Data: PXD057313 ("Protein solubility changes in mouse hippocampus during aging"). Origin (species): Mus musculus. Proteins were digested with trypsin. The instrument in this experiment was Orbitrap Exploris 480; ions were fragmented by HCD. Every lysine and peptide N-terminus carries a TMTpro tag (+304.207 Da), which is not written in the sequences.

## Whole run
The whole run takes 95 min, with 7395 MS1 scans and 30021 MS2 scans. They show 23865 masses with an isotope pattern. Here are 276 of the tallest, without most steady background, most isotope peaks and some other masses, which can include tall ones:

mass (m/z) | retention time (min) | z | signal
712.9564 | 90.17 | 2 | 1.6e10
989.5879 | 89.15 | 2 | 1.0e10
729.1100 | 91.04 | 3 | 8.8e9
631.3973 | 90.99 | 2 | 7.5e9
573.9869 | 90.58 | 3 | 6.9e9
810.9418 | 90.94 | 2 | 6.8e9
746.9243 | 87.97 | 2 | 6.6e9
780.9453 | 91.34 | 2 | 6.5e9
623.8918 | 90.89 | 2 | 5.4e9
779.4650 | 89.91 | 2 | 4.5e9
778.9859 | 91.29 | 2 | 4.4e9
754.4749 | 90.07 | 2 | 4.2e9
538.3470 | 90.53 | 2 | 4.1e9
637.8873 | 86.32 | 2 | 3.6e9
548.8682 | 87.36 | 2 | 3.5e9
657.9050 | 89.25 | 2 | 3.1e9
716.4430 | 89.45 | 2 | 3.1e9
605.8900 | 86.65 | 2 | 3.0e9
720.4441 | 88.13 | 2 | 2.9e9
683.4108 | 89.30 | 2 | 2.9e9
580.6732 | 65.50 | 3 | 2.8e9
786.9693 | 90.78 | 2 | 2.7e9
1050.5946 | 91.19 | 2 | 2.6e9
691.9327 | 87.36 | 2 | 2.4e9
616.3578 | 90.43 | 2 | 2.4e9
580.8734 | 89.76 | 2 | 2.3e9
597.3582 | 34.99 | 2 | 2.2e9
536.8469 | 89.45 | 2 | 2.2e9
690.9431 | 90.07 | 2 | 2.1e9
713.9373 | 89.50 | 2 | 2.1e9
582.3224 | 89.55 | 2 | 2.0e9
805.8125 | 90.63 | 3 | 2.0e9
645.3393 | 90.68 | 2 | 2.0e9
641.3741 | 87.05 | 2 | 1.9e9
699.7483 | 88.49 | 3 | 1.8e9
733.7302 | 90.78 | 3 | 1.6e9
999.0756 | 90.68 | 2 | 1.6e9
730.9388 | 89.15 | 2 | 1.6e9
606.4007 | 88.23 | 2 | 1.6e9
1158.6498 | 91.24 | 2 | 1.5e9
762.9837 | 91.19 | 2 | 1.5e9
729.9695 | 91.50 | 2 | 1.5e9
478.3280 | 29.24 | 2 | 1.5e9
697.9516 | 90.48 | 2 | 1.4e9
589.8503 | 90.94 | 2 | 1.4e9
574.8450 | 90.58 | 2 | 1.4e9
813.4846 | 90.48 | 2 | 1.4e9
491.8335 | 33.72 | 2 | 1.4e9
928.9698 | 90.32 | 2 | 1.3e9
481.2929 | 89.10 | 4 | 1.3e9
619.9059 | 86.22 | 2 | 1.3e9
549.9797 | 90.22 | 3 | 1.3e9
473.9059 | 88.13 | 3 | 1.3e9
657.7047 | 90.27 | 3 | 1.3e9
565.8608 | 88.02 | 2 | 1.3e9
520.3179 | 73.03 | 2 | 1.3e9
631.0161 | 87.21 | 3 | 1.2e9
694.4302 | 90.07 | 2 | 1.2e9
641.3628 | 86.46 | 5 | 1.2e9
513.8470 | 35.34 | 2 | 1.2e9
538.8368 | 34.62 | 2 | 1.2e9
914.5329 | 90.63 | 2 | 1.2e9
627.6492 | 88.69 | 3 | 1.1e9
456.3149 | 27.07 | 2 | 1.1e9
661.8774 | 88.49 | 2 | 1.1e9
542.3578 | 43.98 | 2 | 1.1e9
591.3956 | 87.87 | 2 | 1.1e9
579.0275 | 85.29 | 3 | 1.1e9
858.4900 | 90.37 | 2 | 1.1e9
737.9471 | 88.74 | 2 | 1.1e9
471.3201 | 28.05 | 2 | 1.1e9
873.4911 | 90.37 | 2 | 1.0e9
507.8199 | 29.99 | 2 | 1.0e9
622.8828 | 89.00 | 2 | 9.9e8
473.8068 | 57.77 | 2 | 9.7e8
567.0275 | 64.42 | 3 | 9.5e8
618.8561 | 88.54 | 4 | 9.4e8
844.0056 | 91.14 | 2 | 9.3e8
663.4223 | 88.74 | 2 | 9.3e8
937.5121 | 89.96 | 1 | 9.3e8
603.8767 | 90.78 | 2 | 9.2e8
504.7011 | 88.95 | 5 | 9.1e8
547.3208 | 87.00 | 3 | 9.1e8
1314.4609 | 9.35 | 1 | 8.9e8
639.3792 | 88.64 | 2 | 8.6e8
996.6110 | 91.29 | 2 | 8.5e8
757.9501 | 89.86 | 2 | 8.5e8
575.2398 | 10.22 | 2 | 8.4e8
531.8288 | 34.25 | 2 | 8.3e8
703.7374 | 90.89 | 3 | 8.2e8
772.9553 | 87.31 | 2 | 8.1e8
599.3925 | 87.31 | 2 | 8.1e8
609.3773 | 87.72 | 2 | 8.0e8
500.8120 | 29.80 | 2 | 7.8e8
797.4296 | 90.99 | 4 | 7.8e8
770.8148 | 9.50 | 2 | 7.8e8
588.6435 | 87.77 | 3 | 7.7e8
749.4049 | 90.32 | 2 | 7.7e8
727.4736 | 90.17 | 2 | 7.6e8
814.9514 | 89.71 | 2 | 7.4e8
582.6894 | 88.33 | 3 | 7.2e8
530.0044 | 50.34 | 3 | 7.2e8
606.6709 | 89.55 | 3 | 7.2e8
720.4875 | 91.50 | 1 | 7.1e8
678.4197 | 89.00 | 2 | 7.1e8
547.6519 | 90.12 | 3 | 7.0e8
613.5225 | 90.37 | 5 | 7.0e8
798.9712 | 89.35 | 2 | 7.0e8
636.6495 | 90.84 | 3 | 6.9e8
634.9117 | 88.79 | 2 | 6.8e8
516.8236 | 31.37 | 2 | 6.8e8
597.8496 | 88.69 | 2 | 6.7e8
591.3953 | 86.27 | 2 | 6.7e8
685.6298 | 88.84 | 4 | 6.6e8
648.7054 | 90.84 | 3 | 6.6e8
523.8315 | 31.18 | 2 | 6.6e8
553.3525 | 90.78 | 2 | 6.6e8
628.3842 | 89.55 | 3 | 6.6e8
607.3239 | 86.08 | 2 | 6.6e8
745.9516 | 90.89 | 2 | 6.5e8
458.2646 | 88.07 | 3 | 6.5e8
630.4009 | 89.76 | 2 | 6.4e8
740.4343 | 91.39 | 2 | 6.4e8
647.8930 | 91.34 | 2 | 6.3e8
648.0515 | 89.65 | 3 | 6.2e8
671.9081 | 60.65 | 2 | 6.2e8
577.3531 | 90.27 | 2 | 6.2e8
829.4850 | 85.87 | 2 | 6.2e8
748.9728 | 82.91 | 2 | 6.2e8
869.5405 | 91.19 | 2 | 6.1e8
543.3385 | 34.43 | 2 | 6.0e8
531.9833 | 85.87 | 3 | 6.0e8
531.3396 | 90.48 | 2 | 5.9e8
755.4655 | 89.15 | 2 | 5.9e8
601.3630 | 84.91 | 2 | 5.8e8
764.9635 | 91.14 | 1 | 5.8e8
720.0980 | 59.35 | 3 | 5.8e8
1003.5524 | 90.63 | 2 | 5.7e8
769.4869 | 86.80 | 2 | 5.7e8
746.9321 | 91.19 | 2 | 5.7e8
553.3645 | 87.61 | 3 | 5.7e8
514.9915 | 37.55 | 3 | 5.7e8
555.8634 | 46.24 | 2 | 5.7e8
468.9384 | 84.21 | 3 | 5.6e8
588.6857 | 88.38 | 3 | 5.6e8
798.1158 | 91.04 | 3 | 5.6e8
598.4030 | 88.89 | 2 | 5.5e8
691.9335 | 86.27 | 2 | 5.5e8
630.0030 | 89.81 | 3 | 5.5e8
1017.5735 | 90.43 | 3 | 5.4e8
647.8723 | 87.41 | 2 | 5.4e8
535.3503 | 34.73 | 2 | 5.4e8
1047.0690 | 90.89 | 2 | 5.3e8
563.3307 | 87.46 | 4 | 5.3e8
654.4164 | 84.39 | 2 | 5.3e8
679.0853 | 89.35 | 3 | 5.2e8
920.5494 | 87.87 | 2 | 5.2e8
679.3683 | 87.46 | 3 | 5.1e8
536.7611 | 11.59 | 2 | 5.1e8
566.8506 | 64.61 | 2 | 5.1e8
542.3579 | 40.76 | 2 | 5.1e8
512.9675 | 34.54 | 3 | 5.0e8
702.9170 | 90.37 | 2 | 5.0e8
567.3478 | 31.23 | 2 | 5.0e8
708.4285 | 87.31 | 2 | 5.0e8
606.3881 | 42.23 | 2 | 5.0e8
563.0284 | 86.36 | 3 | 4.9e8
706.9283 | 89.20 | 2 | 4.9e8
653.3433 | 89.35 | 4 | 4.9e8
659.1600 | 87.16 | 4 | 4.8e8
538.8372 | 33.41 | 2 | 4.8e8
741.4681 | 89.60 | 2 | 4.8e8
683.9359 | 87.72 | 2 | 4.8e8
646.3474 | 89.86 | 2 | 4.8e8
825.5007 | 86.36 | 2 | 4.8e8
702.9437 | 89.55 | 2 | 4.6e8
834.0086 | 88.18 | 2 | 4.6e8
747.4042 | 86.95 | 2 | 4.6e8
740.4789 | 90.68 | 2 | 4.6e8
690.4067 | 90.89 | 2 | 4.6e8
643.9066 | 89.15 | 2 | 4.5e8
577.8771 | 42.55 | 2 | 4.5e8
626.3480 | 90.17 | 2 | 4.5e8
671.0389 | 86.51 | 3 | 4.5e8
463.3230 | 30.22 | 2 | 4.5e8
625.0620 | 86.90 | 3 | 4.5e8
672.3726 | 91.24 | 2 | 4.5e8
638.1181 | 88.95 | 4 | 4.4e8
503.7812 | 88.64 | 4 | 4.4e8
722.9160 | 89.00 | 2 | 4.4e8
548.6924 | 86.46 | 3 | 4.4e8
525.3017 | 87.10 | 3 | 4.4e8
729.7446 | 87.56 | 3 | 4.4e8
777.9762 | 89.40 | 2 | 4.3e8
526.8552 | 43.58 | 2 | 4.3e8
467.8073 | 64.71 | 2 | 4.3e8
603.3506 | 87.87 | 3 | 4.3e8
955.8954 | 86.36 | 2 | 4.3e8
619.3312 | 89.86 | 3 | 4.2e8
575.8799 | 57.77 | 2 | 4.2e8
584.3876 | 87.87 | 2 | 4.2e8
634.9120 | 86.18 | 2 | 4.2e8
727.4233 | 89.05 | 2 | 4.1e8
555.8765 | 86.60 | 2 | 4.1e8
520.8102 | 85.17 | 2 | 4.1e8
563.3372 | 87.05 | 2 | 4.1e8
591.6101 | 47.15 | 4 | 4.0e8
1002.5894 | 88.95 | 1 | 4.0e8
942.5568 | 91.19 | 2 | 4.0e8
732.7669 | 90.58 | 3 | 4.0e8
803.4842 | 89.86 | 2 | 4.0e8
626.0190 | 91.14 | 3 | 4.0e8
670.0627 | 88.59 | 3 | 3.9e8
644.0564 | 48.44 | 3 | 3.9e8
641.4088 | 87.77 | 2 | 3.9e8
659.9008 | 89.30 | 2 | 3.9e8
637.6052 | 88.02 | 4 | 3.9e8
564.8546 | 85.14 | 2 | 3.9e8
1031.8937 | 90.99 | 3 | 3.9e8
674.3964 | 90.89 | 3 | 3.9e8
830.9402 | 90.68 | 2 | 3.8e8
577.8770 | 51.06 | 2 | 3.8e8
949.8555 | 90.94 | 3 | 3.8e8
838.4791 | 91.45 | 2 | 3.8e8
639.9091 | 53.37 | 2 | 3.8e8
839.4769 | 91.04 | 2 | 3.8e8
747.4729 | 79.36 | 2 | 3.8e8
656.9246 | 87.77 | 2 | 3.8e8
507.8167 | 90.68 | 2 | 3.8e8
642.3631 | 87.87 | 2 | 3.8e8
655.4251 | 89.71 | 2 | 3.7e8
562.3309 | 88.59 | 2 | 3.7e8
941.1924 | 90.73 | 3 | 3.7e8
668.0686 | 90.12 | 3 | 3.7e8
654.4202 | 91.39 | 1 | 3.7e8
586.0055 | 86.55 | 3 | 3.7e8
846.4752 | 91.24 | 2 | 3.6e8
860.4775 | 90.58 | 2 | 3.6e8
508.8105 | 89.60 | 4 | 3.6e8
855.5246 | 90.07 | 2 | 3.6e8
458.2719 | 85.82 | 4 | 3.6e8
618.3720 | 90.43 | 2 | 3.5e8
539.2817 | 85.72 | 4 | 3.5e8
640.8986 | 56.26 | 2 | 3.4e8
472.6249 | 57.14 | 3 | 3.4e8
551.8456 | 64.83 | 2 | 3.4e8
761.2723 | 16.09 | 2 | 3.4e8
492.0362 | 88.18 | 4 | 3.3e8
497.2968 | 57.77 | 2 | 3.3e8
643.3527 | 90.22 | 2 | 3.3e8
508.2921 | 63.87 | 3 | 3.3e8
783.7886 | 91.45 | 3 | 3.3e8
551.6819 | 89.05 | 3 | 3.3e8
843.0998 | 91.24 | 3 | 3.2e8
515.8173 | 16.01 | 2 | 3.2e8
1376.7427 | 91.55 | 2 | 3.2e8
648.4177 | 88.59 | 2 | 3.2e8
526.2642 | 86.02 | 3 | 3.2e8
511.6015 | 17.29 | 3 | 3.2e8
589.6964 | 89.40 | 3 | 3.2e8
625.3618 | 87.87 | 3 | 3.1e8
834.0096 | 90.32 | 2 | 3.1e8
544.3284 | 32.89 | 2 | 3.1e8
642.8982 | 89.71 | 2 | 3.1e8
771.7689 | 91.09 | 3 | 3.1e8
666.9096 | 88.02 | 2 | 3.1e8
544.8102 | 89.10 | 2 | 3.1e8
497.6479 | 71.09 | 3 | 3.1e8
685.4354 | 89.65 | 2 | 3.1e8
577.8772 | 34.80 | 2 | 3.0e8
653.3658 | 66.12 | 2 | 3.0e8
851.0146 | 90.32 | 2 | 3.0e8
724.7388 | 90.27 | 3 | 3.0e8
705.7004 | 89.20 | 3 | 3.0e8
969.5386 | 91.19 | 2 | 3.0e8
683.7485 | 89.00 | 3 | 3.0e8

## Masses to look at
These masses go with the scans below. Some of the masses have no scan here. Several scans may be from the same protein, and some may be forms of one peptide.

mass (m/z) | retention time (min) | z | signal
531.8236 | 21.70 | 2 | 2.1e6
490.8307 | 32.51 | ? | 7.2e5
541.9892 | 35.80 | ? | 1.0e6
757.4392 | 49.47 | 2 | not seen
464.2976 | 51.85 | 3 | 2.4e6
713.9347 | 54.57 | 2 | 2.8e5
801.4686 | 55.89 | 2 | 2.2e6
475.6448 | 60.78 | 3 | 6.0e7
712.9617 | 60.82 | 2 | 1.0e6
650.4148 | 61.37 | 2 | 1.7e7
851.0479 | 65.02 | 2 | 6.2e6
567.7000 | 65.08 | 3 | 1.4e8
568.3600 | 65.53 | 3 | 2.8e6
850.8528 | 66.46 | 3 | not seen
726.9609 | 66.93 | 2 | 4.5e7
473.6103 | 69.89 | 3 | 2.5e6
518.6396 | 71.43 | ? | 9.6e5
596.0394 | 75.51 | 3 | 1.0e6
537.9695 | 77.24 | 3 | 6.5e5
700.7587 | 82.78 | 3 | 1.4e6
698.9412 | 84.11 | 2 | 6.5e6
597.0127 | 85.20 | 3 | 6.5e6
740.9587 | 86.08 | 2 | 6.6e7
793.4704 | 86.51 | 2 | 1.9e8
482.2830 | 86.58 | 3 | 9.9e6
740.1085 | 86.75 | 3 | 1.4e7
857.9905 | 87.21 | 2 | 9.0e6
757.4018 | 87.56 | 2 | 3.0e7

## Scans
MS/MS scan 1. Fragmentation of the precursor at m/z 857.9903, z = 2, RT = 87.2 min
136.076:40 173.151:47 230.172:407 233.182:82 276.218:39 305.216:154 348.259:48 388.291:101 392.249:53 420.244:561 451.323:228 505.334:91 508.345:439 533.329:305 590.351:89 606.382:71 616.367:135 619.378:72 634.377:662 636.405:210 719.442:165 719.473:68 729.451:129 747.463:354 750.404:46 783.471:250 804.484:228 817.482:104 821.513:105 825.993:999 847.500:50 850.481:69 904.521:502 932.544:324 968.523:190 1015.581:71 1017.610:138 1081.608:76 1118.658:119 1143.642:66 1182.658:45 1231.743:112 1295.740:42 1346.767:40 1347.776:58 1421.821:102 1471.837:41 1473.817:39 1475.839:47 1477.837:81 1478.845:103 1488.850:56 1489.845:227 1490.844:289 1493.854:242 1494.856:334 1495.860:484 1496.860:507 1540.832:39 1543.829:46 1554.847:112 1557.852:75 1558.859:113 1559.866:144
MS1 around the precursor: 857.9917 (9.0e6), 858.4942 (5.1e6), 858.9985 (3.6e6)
Suggested sequence: DLTIGQM(ox)QGK, 0.99
Peak labels: 305.216 whole tag | 392.249 a1 | 420.244 b1 | 451.323 y1 | 505.334 a2 | 508.345 y2 | 533.329 b2 | 606.382 a3 | 616.367 b3-18 | 619.378 y3-17 | 634.377 b3 | 636.405 y3 | 719.442 y4-64 | 729.451 b4-18 | 747.463 b4 | 804.484 b5 | 825.993 prec-64^2 | 847.500 y5-64 | 904.521 y6-64 | 932.544 b6 | 968.523 y6 | 1015.581 b7-64 | 1017.610 y7-64 | 1081.608 y7 | 1118.658 y8-64 | 1143.642 b8-64 | 1182.658 y8 | 1231.743 y9-64 | 1295.740 y9

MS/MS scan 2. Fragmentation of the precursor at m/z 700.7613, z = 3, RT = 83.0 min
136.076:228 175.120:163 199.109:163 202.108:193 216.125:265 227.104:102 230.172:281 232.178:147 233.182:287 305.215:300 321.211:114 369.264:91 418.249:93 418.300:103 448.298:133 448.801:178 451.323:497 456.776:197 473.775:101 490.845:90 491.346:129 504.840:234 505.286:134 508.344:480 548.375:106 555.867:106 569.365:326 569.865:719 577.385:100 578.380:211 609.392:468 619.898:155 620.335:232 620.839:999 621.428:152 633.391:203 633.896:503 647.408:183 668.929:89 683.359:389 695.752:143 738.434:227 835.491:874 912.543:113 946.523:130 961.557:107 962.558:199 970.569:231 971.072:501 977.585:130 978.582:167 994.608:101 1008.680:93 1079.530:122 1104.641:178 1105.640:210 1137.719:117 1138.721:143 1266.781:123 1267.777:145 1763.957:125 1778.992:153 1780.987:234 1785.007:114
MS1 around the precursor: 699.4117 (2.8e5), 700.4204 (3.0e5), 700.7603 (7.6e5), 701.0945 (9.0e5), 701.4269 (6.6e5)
Suggested sequence: KSALEQPETGK, 0.99
Peak labels: 305.215 whole tag | 369.264 b1^2 | 418.249 y5^2 | 448.298 b3^2 | 451.323 y1 | 504.840 b4^2 | 508.344 y2 | 569.365 b5^2 | 609.392 y3 | 633.391 b6^2 | 738.434 y4 | 835.491 y5 | 946.523 y6-17 | 1008.680 b4 | 1137.719 b5 | 1138.721 b5 iso1

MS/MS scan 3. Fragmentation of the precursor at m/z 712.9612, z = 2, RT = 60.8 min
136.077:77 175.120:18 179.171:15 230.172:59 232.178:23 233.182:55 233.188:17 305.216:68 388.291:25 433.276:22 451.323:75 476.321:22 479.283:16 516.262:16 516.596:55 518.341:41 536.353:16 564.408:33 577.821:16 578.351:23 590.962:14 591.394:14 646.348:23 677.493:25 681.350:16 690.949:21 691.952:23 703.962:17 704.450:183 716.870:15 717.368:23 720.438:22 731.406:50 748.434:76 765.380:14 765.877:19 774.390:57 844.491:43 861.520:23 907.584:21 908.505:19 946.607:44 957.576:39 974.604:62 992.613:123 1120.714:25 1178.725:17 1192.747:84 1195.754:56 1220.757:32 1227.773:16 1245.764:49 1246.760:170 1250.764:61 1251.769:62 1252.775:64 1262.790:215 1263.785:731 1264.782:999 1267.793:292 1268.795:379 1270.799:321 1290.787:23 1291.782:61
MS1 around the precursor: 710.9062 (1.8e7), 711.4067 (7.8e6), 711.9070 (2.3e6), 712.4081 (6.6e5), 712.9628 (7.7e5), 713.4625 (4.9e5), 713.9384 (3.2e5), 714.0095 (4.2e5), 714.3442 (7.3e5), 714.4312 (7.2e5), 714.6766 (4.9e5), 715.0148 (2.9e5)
Suggested sequence: GRTELLK, 0.55; alternatively GRTEILK, 0.30
Peak labels under the best match: 305.216 whole tag | 451.323 y1 | 518.341 b2 | 564.408 y2 | 591.394 a3 | 677.493 y3 | 703.962 prec-18^2 | 704.450 prec-17^2 | 720.438 a4 | 731.406 b4-17 | 748.434 b4 | 844.491 b5-17 | 861.520 b5 | 907.584 y5 | 946.607 a6 | 957.576 b6-17 | 974.604 b6

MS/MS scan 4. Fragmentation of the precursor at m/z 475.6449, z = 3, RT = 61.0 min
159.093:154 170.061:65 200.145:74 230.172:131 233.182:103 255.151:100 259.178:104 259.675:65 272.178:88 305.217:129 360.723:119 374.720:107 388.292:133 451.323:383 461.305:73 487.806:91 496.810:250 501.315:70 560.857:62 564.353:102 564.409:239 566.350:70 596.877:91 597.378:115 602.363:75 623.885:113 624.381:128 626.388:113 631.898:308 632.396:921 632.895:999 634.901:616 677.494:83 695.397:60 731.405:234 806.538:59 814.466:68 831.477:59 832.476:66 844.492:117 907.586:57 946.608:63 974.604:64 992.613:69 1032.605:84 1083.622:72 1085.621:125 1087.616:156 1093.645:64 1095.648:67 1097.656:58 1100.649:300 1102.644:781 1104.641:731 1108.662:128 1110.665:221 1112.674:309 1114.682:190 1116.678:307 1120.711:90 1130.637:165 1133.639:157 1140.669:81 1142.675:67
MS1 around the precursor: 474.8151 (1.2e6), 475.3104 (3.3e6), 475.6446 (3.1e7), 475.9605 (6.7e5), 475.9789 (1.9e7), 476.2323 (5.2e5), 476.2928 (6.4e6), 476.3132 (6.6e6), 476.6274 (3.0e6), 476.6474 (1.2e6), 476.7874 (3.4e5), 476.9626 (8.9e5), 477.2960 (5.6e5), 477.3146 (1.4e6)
Suggested sequence: GRTELLK, 0.55; alternatively GRTEILK, 0.30
Peak labels under the best match: 259.675 b2^2 | 305.217 whole tag | 374.720 b4^2 | 451.323 y1 | 487.806 b6^2 | 501.315 b2-17 | 564.409 y2 | 602.363 b3-17 | 677.494 y3 | 731.405 b4-17 | 806.538 y4 | 844.492 b5-17 | 907.586 y5 | 946.608 a6 | 974.604 b6

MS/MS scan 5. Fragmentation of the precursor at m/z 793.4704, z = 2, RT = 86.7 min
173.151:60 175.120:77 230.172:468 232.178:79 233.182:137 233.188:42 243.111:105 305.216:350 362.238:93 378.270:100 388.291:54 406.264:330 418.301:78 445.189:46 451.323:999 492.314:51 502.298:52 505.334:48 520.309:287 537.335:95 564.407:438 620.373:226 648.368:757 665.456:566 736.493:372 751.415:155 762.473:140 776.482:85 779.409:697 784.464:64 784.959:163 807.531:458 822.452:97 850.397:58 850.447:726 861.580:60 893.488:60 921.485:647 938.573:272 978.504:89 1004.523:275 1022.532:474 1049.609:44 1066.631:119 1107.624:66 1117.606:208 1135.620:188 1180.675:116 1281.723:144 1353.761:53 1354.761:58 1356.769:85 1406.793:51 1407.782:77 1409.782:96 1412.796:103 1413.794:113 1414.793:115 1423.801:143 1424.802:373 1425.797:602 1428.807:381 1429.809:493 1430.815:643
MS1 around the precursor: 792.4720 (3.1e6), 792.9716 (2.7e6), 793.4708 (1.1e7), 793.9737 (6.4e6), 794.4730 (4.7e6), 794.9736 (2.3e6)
Suggested sequence: TNQMAATIK, 0.99
Peak labels: 243.111 internal-NQ | 305.216 whole tag | 378.270 a1 | 406.264 b1 | 445.189 internal-NQMA | 451.323 y1 | 492.314 a2 | 502.298 b2-18 | 520.309 b2 | 564.407 y2 | 620.373 a3 | 648.368 b3 | 665.456 y3 | 736.493 y4 | 751.415 a4 | 779.409 b4 | 784.464 prec-18^2 | 784.959 prec-17^2 | 807.531 y5 | 822.452 a5 | 850.447 b5 | 893.488 a6 | 921.485 b6 | 938.573 y6 | 1004.523 b7-18 | 1022.532 b7 | 1049.609 y7-17 | 1066.631 y7 | 1107.624 a8 | 1117.606 b8-18 | 1135.620 b8 | 1180.675 y8

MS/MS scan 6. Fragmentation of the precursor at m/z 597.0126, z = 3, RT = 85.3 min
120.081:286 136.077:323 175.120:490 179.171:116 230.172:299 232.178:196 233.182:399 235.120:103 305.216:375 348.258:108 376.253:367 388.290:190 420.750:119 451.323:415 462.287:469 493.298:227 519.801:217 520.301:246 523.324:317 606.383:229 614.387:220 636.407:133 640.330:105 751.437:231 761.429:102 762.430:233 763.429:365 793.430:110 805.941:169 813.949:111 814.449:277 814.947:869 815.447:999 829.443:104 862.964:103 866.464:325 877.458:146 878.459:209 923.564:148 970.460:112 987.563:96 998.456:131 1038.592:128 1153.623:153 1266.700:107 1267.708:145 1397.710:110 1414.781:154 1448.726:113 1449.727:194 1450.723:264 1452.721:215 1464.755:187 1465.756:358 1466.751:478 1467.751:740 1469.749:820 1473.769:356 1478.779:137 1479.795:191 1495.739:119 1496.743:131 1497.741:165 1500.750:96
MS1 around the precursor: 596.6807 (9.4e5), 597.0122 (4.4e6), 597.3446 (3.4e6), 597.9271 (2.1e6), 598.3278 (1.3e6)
Suggested sequence: AFLDDTNTKR, 0.99
Peak labels: 120.081 F immonium | 175.120 y1 | 305.216 whole tag | 348.258 a1 | 376.253 b1 | 462.287 y5^2 | 519.801 y6^2 | 520.301 y6^2 iso1 | 523.324 b2 | 636.407 b3 | 751.437 b4 | 866.464 b5 | 923.564 y5 | 1038.592 y6 | 1153.623 y7 | 1266.700 y8 | 1267.708 y8 iso1

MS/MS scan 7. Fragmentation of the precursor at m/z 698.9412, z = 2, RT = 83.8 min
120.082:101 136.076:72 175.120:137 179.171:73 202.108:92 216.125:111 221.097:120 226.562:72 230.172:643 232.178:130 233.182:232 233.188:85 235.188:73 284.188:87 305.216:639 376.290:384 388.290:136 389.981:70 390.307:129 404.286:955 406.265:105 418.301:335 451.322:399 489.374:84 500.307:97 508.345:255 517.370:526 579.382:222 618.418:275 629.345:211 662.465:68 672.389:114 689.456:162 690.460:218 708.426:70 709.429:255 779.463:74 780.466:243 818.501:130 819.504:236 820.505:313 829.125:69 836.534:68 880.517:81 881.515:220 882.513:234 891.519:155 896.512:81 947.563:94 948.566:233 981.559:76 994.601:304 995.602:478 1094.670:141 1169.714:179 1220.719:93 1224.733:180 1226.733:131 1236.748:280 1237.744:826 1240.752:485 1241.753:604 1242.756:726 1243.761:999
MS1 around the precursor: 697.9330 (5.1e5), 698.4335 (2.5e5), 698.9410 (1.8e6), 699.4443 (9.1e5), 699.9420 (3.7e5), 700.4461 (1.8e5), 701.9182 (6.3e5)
Suggested sequence: VLTAEQK, 0.99
Peak labels: 305.216 whole tag | 376.290 a1 | 404.286 b1 | 451.322 y1 | 489.374 a2 | 517.370 b2 | 579.382 y2 | 618.418 b3 | 689.456 b4 | 708.426 y3 | 779.463 y4 | 818.501 b5 | 880.517 y5

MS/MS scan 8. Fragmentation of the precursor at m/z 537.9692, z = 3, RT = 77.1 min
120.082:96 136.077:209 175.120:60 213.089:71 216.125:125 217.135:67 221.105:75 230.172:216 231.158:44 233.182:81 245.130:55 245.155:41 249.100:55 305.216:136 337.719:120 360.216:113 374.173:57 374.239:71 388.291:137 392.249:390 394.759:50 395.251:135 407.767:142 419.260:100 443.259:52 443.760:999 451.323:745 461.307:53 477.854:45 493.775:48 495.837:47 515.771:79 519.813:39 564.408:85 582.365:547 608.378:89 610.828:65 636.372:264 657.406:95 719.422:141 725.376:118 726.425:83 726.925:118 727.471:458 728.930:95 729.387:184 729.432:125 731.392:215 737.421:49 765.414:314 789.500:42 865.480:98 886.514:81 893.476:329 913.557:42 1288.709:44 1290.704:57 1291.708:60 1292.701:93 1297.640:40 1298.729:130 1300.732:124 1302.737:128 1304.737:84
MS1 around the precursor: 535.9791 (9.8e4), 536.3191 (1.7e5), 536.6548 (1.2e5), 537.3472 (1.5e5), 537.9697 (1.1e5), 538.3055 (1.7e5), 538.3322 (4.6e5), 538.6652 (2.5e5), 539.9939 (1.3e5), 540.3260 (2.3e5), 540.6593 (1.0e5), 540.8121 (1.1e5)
Suggested sequence: SPFEQHMK, 0.99
Peak labels: 120.082 F immonium | 305.216 whole tag | 360.216 y3^2 | 374.173 internal-PFE | 392.249 b1 | 451.323 y1 | 461.307 a2 | 515.771 b6^2 | 582.365 y2 | 608.378 a3 | 610.828 y7^2 | 636.372 b3 | 719.422 y3 | 737.421 a4 | 765.414 b4 | 865.480 a5 | 893.476 b5

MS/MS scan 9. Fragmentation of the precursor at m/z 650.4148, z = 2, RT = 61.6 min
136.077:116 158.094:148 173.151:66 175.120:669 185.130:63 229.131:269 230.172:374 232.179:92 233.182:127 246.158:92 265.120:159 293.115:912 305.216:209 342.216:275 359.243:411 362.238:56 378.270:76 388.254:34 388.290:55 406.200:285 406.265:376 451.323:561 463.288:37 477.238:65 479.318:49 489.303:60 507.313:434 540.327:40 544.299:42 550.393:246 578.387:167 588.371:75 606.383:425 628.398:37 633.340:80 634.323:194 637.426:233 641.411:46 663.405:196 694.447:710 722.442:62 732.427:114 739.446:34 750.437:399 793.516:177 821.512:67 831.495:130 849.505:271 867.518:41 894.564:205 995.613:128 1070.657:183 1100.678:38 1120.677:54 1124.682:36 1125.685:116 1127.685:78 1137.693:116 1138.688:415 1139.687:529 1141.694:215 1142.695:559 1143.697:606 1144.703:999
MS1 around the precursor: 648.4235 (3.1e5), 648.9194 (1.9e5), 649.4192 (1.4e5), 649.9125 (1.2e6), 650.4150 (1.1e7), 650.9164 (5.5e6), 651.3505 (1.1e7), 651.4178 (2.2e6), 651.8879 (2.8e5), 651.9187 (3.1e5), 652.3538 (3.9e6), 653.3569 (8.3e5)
Suggested sequence: TTVGSVK, 0.99
Peak labels: 305.216 whole tag | 378.270 a1 | 388.254 y5-18^2 | 406.265 b1 | 451.323 y1 | 479.318 a2 | 489.303 b2-18 | 507.313 b2 | 550.393 y2 | 578.387 a3 | 588.371 b3-18 | 606.383 b3 | 637.426 y3 | 641.411 prec-18^2 | 663.405 b4 | 694.447 y4 | 722.442 a5 | 732.427 b5-18 | 750.437 b5 | 793.516 y5 | 821.512 a6 | 831.495 b6-18 | 849.505 b6 | 894.564 y6

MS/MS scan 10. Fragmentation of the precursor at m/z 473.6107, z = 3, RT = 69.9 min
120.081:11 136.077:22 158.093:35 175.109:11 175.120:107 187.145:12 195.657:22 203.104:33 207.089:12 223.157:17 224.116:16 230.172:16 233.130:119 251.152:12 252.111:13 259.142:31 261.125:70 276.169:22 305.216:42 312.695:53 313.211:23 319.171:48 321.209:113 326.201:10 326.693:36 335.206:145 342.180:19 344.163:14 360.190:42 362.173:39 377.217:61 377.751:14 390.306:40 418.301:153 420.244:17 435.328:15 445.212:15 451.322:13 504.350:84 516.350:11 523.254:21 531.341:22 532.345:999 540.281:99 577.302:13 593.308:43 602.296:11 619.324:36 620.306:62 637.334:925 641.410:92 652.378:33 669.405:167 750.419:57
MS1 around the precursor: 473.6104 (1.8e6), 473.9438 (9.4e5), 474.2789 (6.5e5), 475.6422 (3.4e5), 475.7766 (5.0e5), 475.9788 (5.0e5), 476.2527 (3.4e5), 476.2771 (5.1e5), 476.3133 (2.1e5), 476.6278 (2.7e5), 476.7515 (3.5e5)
Suggested sequence: INHLPYTTR, 0.99
Peak labels: 136.077 Y immonium | 158.093 y1-17 | 175.109 internal-TT-28 | 175.120 y1 | 203.104 internal-TT | 223.157 internal-HL-28 | 224.116 internal-NH-28 | 233.130 internal-PY-28 | 251.152 internal-HL | 252.111 internal-NH | 259.142 y2-17 | 261.125 internal-PY | 276.169 y2 | 305.216 whole tag | 319.171 y5^2 | 326.201 b3-18^2 | 326.693 b3-17^2 | 335.206 b3^2 | 344.163 internal-PYT-18 | 360.190 y3-17 | 362.173 internal-PYT | 377.217 y3 | 390.306 a1 | 418.301 b1 | 504.350 a2 | 523.254 y4-17 | 532.345 b2 | 540.281 y4 | 619.324 y5-18 | 620.306 y5-17 | 637.334 y5 | 641.410 a3 | 652.378 b3-17 | 669.405 b3 | 750.419 y6

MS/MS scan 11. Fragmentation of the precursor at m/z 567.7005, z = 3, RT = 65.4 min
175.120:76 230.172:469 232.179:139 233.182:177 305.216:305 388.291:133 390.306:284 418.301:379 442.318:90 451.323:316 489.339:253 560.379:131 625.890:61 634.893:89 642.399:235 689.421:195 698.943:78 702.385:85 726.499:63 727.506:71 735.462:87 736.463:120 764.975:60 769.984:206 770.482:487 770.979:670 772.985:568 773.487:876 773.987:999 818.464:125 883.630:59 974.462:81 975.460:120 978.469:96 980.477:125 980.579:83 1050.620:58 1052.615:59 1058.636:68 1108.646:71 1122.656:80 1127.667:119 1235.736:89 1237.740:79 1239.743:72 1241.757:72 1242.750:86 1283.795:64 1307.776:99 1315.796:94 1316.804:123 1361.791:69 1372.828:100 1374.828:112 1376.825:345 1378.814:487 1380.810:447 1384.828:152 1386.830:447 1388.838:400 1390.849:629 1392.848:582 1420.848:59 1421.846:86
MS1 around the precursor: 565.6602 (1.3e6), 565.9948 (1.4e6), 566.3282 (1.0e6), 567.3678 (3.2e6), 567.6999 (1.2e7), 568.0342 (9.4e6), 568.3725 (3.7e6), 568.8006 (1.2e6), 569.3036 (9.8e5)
Suggested sequence: IAAEEKK, 0.98
Peak labels: 305.216 whole tag | 390.306 a1 | 418.301 b1 | 442.318 y2^2 | 451.323 y1 | 489.339 b2 | 560.379 b3 | 625.890 b6^2 | 642.399 y6^2 | 689.421 b4 | 818.464 b5 | 883.630 y2 | 1283.795 y6

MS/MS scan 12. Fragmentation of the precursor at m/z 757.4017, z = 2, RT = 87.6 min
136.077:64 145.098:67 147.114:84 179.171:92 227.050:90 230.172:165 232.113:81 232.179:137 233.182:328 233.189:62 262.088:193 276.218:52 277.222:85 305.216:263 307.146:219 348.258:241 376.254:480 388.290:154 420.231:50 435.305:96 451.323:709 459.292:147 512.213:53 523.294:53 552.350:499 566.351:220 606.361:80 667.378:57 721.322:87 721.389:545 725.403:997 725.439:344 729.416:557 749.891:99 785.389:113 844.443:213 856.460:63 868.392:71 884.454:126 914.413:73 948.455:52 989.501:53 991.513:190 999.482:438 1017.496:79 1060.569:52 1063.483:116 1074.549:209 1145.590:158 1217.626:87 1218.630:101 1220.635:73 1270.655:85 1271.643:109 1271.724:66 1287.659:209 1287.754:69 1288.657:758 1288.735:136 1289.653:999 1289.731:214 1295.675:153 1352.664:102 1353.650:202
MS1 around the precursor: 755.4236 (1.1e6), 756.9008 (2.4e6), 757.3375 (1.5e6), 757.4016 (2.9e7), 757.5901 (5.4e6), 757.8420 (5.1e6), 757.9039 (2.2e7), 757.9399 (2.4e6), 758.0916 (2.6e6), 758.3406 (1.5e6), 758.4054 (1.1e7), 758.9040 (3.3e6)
Suggested sequence: AM(ox)FDYDK, 0.99
Peak labels: 136.077 Y immonium | 305.216 whole tag | 348.258 a1 | 376.254 b1 | 451.323 y1 | 459.292 b2-64 | 523.294 b2 | 566.351 y2 | 606.361 b3-64 | 721.389 b4-64 | 725.403 prec-64^2 | 729.416 y3 | 785.389 b4 | 844.443 y4 | 884.454 b5-64 | 948.455 b5 | 991.513 y5 | 999.482 b6-64 | 1063.483 b6 | 1074.549 y6-64

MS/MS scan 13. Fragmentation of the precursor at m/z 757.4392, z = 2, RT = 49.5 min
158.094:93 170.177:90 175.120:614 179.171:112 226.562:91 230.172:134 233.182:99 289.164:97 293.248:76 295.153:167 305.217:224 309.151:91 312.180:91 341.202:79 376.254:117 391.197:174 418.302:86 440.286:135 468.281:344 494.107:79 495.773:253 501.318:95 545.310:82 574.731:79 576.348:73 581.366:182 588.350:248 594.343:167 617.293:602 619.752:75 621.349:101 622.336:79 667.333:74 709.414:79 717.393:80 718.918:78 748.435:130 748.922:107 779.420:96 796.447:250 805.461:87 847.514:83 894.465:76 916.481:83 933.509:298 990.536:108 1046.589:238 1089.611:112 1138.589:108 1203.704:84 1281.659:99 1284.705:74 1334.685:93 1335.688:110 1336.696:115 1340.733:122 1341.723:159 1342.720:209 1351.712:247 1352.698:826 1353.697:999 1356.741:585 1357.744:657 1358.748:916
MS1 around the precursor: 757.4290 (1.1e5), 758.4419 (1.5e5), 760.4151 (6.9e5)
Suggested sequence: YIHSANVLHR, 0.99
Peak labels: 158.094 y1-17 | 175.120 y1 | 295.153 y2-17 | 305.217 whole tag | 312.180 y2 | 440.286 a1 | 468.281 b1 | 495.773 b6^2 | 545.310 b7^2 | 581.366 b2 | 621.349 y5-17 | 709.414 y6 | 748.435 prec-18^2 | 748.922 prec-17^2 | 779.420 y7-17 | 796.447 y7 | 805.461 b4 | 916.481 y8-17 | 933.509 y8 | 990.536 b6 | 1046.589 y9 | 1089.611 b7

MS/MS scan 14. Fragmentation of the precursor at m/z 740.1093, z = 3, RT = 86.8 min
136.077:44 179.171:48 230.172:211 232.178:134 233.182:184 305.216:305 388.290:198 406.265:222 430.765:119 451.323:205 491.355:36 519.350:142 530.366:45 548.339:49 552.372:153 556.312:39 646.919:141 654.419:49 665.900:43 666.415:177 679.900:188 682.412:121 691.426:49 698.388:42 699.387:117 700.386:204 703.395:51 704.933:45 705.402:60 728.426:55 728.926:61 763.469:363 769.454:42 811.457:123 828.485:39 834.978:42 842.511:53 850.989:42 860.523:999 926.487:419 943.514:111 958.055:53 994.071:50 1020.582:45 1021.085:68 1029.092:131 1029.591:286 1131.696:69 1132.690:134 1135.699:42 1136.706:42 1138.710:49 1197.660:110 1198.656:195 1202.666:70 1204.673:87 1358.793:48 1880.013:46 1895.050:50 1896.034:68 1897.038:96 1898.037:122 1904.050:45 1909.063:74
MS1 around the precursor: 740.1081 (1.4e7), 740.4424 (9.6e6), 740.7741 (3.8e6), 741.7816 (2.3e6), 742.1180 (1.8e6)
Suggested sequence: TLYEDKPPNTK, 0.99
Peak labels: 136.077 Y immonium | 305.216 whole tag | 406.265 b1 | 430.765 y5^2 | 451.323 y1 | 491.355 a2 | 519.350 b2 | 530.366 internal-KP | 548.339 internal-DK | 552.372 y2 | 646.919 y6^2 | 654.419 a3 | 666.415 y3 | 679.900 b6^2 | 682.412 b3 | 728.426 b7^2 | 728.926 b7^2 iso1 | 763.469 y4 | 811.457 b4 | 842.511 y5-18 | 860.523 y5 | 926.487 b5 | 1358.793 b6

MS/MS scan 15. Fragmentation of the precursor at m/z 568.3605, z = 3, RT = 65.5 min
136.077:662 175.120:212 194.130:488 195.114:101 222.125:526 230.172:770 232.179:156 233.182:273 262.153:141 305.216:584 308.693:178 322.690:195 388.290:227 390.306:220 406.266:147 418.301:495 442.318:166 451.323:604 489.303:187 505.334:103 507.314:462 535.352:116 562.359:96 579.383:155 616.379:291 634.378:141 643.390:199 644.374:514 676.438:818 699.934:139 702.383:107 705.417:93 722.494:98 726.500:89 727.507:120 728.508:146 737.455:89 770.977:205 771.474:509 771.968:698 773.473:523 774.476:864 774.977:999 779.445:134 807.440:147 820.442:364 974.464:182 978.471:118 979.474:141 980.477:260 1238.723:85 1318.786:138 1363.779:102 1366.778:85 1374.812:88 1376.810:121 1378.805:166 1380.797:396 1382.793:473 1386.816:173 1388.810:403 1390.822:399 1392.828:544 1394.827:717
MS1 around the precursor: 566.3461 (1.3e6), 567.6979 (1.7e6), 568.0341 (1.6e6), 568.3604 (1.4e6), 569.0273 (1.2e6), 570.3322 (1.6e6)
Suggested sequence: LSEADKK, 0.90
Peak labels: 305.216 whole tag | 390.306 a1 | 418.301 b1 | 442.318 y2^2 | 451.323 y1 | 505.334 b2 | 535.352 y4^2 | 562.359 prec-18^3 | 634.378 b3 | 643.390 y6^2 | 705.417 b4 | 820.442 b5

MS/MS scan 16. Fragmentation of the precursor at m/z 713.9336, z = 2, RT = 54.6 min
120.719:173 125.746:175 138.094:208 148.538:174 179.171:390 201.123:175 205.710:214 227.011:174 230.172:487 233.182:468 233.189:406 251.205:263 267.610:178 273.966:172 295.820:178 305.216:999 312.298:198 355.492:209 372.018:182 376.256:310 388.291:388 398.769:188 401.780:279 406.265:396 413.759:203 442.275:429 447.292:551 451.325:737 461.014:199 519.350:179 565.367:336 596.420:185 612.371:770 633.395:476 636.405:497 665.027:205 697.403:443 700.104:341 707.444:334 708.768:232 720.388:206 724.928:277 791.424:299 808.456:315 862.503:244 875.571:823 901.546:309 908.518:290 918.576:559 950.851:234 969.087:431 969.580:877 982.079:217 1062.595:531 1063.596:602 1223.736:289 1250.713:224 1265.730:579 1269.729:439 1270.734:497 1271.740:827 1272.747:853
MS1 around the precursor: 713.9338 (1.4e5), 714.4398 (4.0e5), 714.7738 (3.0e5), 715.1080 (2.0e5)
Suggested sequence: TLNSAANK, 0.99
Peak labels: 305.216 whole tag | 406.265 b1 | 451.325 y1 | 519.350 b2 | 565.367 y2 | 633.395 b3 | 636.405 y3 | 707.444 y4 | 862.503 b6 | 908.518 y6

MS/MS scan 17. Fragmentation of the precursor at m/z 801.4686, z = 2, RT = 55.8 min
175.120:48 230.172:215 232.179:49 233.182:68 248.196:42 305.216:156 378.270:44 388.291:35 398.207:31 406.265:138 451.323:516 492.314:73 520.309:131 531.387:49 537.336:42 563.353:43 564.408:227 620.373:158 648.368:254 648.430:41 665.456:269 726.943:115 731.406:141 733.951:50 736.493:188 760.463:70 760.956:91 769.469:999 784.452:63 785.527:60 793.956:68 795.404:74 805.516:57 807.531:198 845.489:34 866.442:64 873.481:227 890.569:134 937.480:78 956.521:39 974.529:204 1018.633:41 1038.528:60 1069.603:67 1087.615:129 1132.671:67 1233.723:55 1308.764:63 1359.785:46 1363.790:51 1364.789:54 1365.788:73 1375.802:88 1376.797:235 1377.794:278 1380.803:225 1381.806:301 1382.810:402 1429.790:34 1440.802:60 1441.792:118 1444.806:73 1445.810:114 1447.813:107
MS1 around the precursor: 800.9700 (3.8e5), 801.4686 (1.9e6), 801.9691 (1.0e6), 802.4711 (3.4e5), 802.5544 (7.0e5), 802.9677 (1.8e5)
Compared with scan 5, this peptide measures about 16.00 Da heavier. The peaks in common include that scan's b1, b2, b3, y1, y2, y3, y4 and y5. Shifted by that mass: scan 5's b4 to 795.404, b5 to 866.442, b6 to 937.480, b7 to 1038.528.
Suggested sequence: TNQM(ox)AATIK, 0.99
Peak labels: 305.216 whole tag | 378.270 a1 | 406.265 b1 | 451.323 y1 | 492.314 a2 | 520.309 b2 | 564.408 y2 | 620.373 a3 | 648.368 b3 | 648.430 y3-17 | 665.456 y3 | 731.406 b4-64 | 736.493 y4 | 769.469 prec-64^2 | 795.404 b4 | 807.531 y5 | 866.442 b5 | 873.481 b6-64 | 890.569 y6-64 | 937.480 b6 | 974.529 b7-64 | 1018.633 y7-64 | 1038.528 b7 | 1087.615 b8-64 | 1132.671 y8-64

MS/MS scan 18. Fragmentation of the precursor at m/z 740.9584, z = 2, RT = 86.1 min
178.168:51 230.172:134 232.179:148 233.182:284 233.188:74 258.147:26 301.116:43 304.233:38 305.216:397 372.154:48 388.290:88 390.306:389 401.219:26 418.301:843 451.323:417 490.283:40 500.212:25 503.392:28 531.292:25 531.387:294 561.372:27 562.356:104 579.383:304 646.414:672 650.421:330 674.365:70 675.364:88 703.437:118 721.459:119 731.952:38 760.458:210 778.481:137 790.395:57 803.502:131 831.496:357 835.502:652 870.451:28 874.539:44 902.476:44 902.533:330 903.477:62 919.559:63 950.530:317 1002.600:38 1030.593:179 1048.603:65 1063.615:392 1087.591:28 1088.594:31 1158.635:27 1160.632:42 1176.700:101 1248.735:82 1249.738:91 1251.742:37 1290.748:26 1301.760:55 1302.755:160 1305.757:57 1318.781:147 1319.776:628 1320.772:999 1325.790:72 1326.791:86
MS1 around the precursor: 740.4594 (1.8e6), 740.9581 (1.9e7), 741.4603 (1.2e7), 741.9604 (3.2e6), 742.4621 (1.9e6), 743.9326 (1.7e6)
Suggested sequence: IIDGGAAQK, 0.99
Peak labels: 301.116 internal-DGGA | 305.216 whole tag | 390.306 a1 | 418.301 b1 | 451.323 y1 | 503.392 a2 | 531.387 b2 | 561.372 y2-18 | 562.356 y2-17 | 579.383 y2 | 646.414 b3 | 650.421 y3 | 703.437 b4 | 721.459 y4 | 731.952 prec-18^2 | 760.458 b5 | 778.481 y5 | 803.502 a6 | 831.496 b6 | 835.502 y6 | 874.539 a7 | 902.533 b7 | 950.530 y7 | 1002.600 a8 | 1030.593 b8 | 1063.615 y8

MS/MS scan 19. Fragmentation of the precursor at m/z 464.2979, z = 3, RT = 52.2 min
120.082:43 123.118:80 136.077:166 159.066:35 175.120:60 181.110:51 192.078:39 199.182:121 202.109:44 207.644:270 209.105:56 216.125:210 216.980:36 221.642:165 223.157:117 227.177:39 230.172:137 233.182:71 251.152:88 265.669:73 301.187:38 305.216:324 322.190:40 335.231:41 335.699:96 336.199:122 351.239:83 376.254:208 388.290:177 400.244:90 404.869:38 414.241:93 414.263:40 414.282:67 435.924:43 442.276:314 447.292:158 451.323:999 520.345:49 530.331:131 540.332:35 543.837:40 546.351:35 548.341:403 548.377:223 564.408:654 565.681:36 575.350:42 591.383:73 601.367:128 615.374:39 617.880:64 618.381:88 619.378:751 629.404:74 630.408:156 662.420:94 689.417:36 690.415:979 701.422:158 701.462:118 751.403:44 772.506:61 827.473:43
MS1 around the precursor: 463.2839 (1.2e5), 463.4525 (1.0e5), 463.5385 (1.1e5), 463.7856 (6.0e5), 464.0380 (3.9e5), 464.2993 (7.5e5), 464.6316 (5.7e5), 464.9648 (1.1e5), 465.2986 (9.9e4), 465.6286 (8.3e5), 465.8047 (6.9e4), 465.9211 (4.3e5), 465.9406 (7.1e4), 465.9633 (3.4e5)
Suggested sequence: AATAAHLK, 0.99
Peak labels: 181.110 internal-AH-28 | 209.105 internal-AH | 223.157 internal-HL-28 | 251.152 internal-HL | 305.216 whole tag | 322.190 internal-AHL | 351.239 y3^2 | 376.254 b1 | 414.241 b6^2 | 447.292 b2 | 451.323 y1 | 520.345 a3 | 530.331 b3-18 | 548.341 b3 | 564.408 y2 | 591.383 a4 | 601.367 b4-18 | 619.378 b4 | 662.420 a5 | 690.415 b5 | 701.462 y3 | 772.506 y4 | 827.473 b6

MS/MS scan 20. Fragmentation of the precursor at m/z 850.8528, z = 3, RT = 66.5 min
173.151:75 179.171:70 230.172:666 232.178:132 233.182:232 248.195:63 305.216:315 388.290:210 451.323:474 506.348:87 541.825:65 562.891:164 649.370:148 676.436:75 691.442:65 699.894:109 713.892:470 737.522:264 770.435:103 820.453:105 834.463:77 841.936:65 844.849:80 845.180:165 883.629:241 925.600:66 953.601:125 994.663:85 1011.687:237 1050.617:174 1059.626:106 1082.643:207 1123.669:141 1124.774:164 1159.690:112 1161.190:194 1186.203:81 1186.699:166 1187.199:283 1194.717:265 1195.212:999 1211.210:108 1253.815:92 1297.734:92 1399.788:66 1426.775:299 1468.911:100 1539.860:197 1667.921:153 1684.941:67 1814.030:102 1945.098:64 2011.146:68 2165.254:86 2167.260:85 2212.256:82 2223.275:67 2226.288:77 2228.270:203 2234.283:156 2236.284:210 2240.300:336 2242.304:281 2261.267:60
Suggested sequence: KSEESQEIQKK, 0.99
Peak labels: 305.216 whole tag | 451.323 y1 | 506.348 y3^2 | 541.825 b4^2 | 562.891 y4^2 | 649.370 b6^2 | 691.442 y6^2 | 713.892 b7^2 | 737.522 b1 | 770.435 b8^2 | 834.463 b9^2 | 844.849 prec-18^3 | 845.180 prec-17^3 | 883.629 y2 | 925.600 a3 | 953.601 b3 | 994.663 y3-17 | 1011.687 y3 | 1050.617 b10^2 | 1082.643 b4 | 1124.774 y4 | 1253.815 y5 | 1297.734 b6 | 1426.775 b7 | 1468.911 y7 | 1539.860 b8 | 1667.921 b9 | 1814.030 y10

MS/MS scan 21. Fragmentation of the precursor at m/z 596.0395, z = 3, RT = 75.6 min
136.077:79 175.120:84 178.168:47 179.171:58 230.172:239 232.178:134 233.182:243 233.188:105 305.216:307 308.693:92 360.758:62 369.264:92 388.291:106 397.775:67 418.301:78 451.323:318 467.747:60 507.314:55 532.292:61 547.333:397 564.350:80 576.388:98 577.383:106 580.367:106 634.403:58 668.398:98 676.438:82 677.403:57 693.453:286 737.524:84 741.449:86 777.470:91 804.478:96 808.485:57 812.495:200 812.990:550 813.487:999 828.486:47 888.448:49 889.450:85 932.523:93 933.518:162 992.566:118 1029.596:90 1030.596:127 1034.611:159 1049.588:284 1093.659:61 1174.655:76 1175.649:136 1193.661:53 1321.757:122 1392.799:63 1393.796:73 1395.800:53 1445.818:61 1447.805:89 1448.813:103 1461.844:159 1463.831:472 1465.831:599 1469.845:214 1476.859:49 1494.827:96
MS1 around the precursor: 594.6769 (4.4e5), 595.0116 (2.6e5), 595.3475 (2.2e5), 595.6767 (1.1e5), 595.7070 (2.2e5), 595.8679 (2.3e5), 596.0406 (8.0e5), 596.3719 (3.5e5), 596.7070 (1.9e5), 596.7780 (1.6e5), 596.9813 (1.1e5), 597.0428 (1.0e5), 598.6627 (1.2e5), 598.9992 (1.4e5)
Suggested sequence: KGPSDLEK, 0.99
Peak labels: 305.216 whole tag | 369.264 b1^2 | 397.775 b2^2 | 451.323 y1 | 547.333 b5^2 | 580.367 y2 | 668.398 b7^2 | 693.453 y3 | 737.524 b1 | 808.485 y4 | 992.566 y6 | 1049.588 y7 | 1093.659 b5

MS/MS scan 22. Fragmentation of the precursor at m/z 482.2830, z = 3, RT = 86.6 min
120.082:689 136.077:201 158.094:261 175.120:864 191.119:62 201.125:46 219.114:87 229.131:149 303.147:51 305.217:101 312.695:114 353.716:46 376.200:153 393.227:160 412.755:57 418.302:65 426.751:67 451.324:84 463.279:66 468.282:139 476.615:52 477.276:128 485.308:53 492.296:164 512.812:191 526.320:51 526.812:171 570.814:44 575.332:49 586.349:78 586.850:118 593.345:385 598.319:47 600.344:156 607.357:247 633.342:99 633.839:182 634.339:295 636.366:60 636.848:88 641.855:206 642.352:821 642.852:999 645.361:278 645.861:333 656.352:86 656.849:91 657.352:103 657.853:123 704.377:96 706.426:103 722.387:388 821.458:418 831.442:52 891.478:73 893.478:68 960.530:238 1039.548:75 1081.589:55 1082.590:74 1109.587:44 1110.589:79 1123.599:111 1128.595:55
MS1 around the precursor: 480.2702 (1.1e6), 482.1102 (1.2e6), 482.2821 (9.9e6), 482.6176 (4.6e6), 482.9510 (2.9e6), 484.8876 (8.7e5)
Suggested sequence: YRVETVFAR, 0.99
Peak labels: 120.082 F immonium | 136.077 Y immonium | 158.094 y1-17 | 175.120 y1 | 191.119 internal-FA-28 | 201.125 internal-TV | 219.114 internal-FA | 229.131 y2-17 | 305.217 whole tag | 312.695 b2^2 | 353.716 b3-17^2 | 376.200 y3-17 | 393.227 y3 | 426.751 b4^2 | 468.282 b1 | 477.276 b5^2 | 492.296 y4 | 526.812 b6^2 | 575.332 y5-18 | 593.345 y5 | 600.344 b7^2 | 607.357 b2-17 | 704.377 y6-18 | 706.426 b3-17 | 722.387 y6 | 821.458 y7 | 960.530 y8-17

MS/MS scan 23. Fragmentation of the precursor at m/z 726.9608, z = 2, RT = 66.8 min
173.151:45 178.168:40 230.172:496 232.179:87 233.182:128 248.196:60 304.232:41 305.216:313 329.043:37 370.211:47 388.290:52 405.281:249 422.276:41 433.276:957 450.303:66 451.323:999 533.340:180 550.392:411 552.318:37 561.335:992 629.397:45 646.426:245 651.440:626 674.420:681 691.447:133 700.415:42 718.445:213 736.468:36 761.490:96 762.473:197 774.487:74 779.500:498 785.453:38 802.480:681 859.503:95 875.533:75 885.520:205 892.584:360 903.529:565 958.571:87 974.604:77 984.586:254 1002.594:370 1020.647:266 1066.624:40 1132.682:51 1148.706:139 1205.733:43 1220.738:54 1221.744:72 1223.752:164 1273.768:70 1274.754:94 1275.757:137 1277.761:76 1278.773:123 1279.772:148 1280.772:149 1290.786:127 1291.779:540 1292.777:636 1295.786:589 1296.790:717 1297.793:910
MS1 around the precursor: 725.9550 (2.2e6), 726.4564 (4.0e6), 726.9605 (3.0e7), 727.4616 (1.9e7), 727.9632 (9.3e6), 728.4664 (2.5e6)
Suggested sequence: QQLQTVK, 0.99
Peak labels: 305.216 whole tag | 370.211 internal-QLQ | 405.281 a1 | 433.276 b1 | 451.323 y1 | 533.340 a2 | 550.392 y2 | 561.335 b2 | 646.426 a3 | 651.440 y3 | 674.420 b3 | 718.445 prec-17^2 | 761.490 y4-18 | 762.473 y4-17 | 774.487 a4 | 779.500 y4 | 785.453 b4-17 | 802.480 b4 | 875.533 a5 | 885.520 b5-18 | 892.584 y5 | 903.529 b5 | 974.604 a6 | 984.586 b6-18 | 1002.594 b6 | 1020.647 y6

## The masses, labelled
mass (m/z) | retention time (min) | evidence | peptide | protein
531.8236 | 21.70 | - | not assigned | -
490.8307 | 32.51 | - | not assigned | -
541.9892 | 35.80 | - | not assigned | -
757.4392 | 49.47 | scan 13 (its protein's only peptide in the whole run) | YIHSANVLHR | Mapk6 (or a close relative) (rests on one peptide)
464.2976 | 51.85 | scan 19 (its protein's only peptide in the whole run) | AATAAHLK | Ubr3 (rests on one peptide)
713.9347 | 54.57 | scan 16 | TLNSAANK | Rufy3
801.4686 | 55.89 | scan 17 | TNQM(ox)AATIK | Rufy3
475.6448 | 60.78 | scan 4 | GRTELLK (I or L uncertain) | Mog (or a close relative)
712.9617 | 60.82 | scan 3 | GRTELLK (I or L uncertain) | Mog (or a close relative)
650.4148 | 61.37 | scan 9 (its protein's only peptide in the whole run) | TTVGSVK | Ap1m1 (rests on one peptide)
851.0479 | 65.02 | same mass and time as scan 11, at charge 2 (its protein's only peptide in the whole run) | IAAEEKK | Atp5me (rests on one peptide)
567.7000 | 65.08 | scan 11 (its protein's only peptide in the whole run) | IAAEEKK | Atp5me (rests on one peptide)
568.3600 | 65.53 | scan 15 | LSEADKK | Hspa1a (or a close relative)
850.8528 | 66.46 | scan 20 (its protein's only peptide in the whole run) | KSEESQEIQKK | Rock2 (rests on one peptide)
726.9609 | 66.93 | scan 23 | QQLQTVK | Cadps
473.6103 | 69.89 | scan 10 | INHLPYTTR | Tmem177
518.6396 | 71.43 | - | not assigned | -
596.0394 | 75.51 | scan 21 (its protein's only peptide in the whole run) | KGPSDLEK | Rbm19 (rests on one peptide)
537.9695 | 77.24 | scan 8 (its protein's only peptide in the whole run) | SPFEQHMK | Fam3a (rests on one peptide)
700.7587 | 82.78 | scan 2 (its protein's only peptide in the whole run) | KSALEQPETGK | Zc3h4 (rests on one peptide)
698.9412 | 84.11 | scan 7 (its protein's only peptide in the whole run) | VLTAEQK | Uck1 (rests on one peptide)
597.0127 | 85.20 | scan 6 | AFLDDTNTKR | Dock9
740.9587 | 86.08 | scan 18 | IIDGGAAQK | Dlg2
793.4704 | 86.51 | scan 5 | TNQMAATIK | Rufy3
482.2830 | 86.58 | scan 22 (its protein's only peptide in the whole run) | YRVETVFAR | Inpp5j (rests on one peptide)
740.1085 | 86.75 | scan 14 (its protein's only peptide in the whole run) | TLYEDKPPNTK | Magi3 (rests on one peptide)
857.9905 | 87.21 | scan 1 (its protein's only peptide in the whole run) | DLTIGQM(ox)QGK | Ppme1 (rests on one peptide)
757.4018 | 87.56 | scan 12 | AM(ox)FDYDK | Dlg2

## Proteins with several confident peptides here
- Scans 5, 16 and 17: 2 peptides of Protein RUFY3 (Rufy3, Q9D394). These scans cover residues 433-441 and 456-463 of its 469 residues.
- Scans 12 and 18: 2 peptides of Disks large homolog 2 (Dlg2, Q91XM9). These scans cover residues 227-235 and 543-549 of its 852 residues.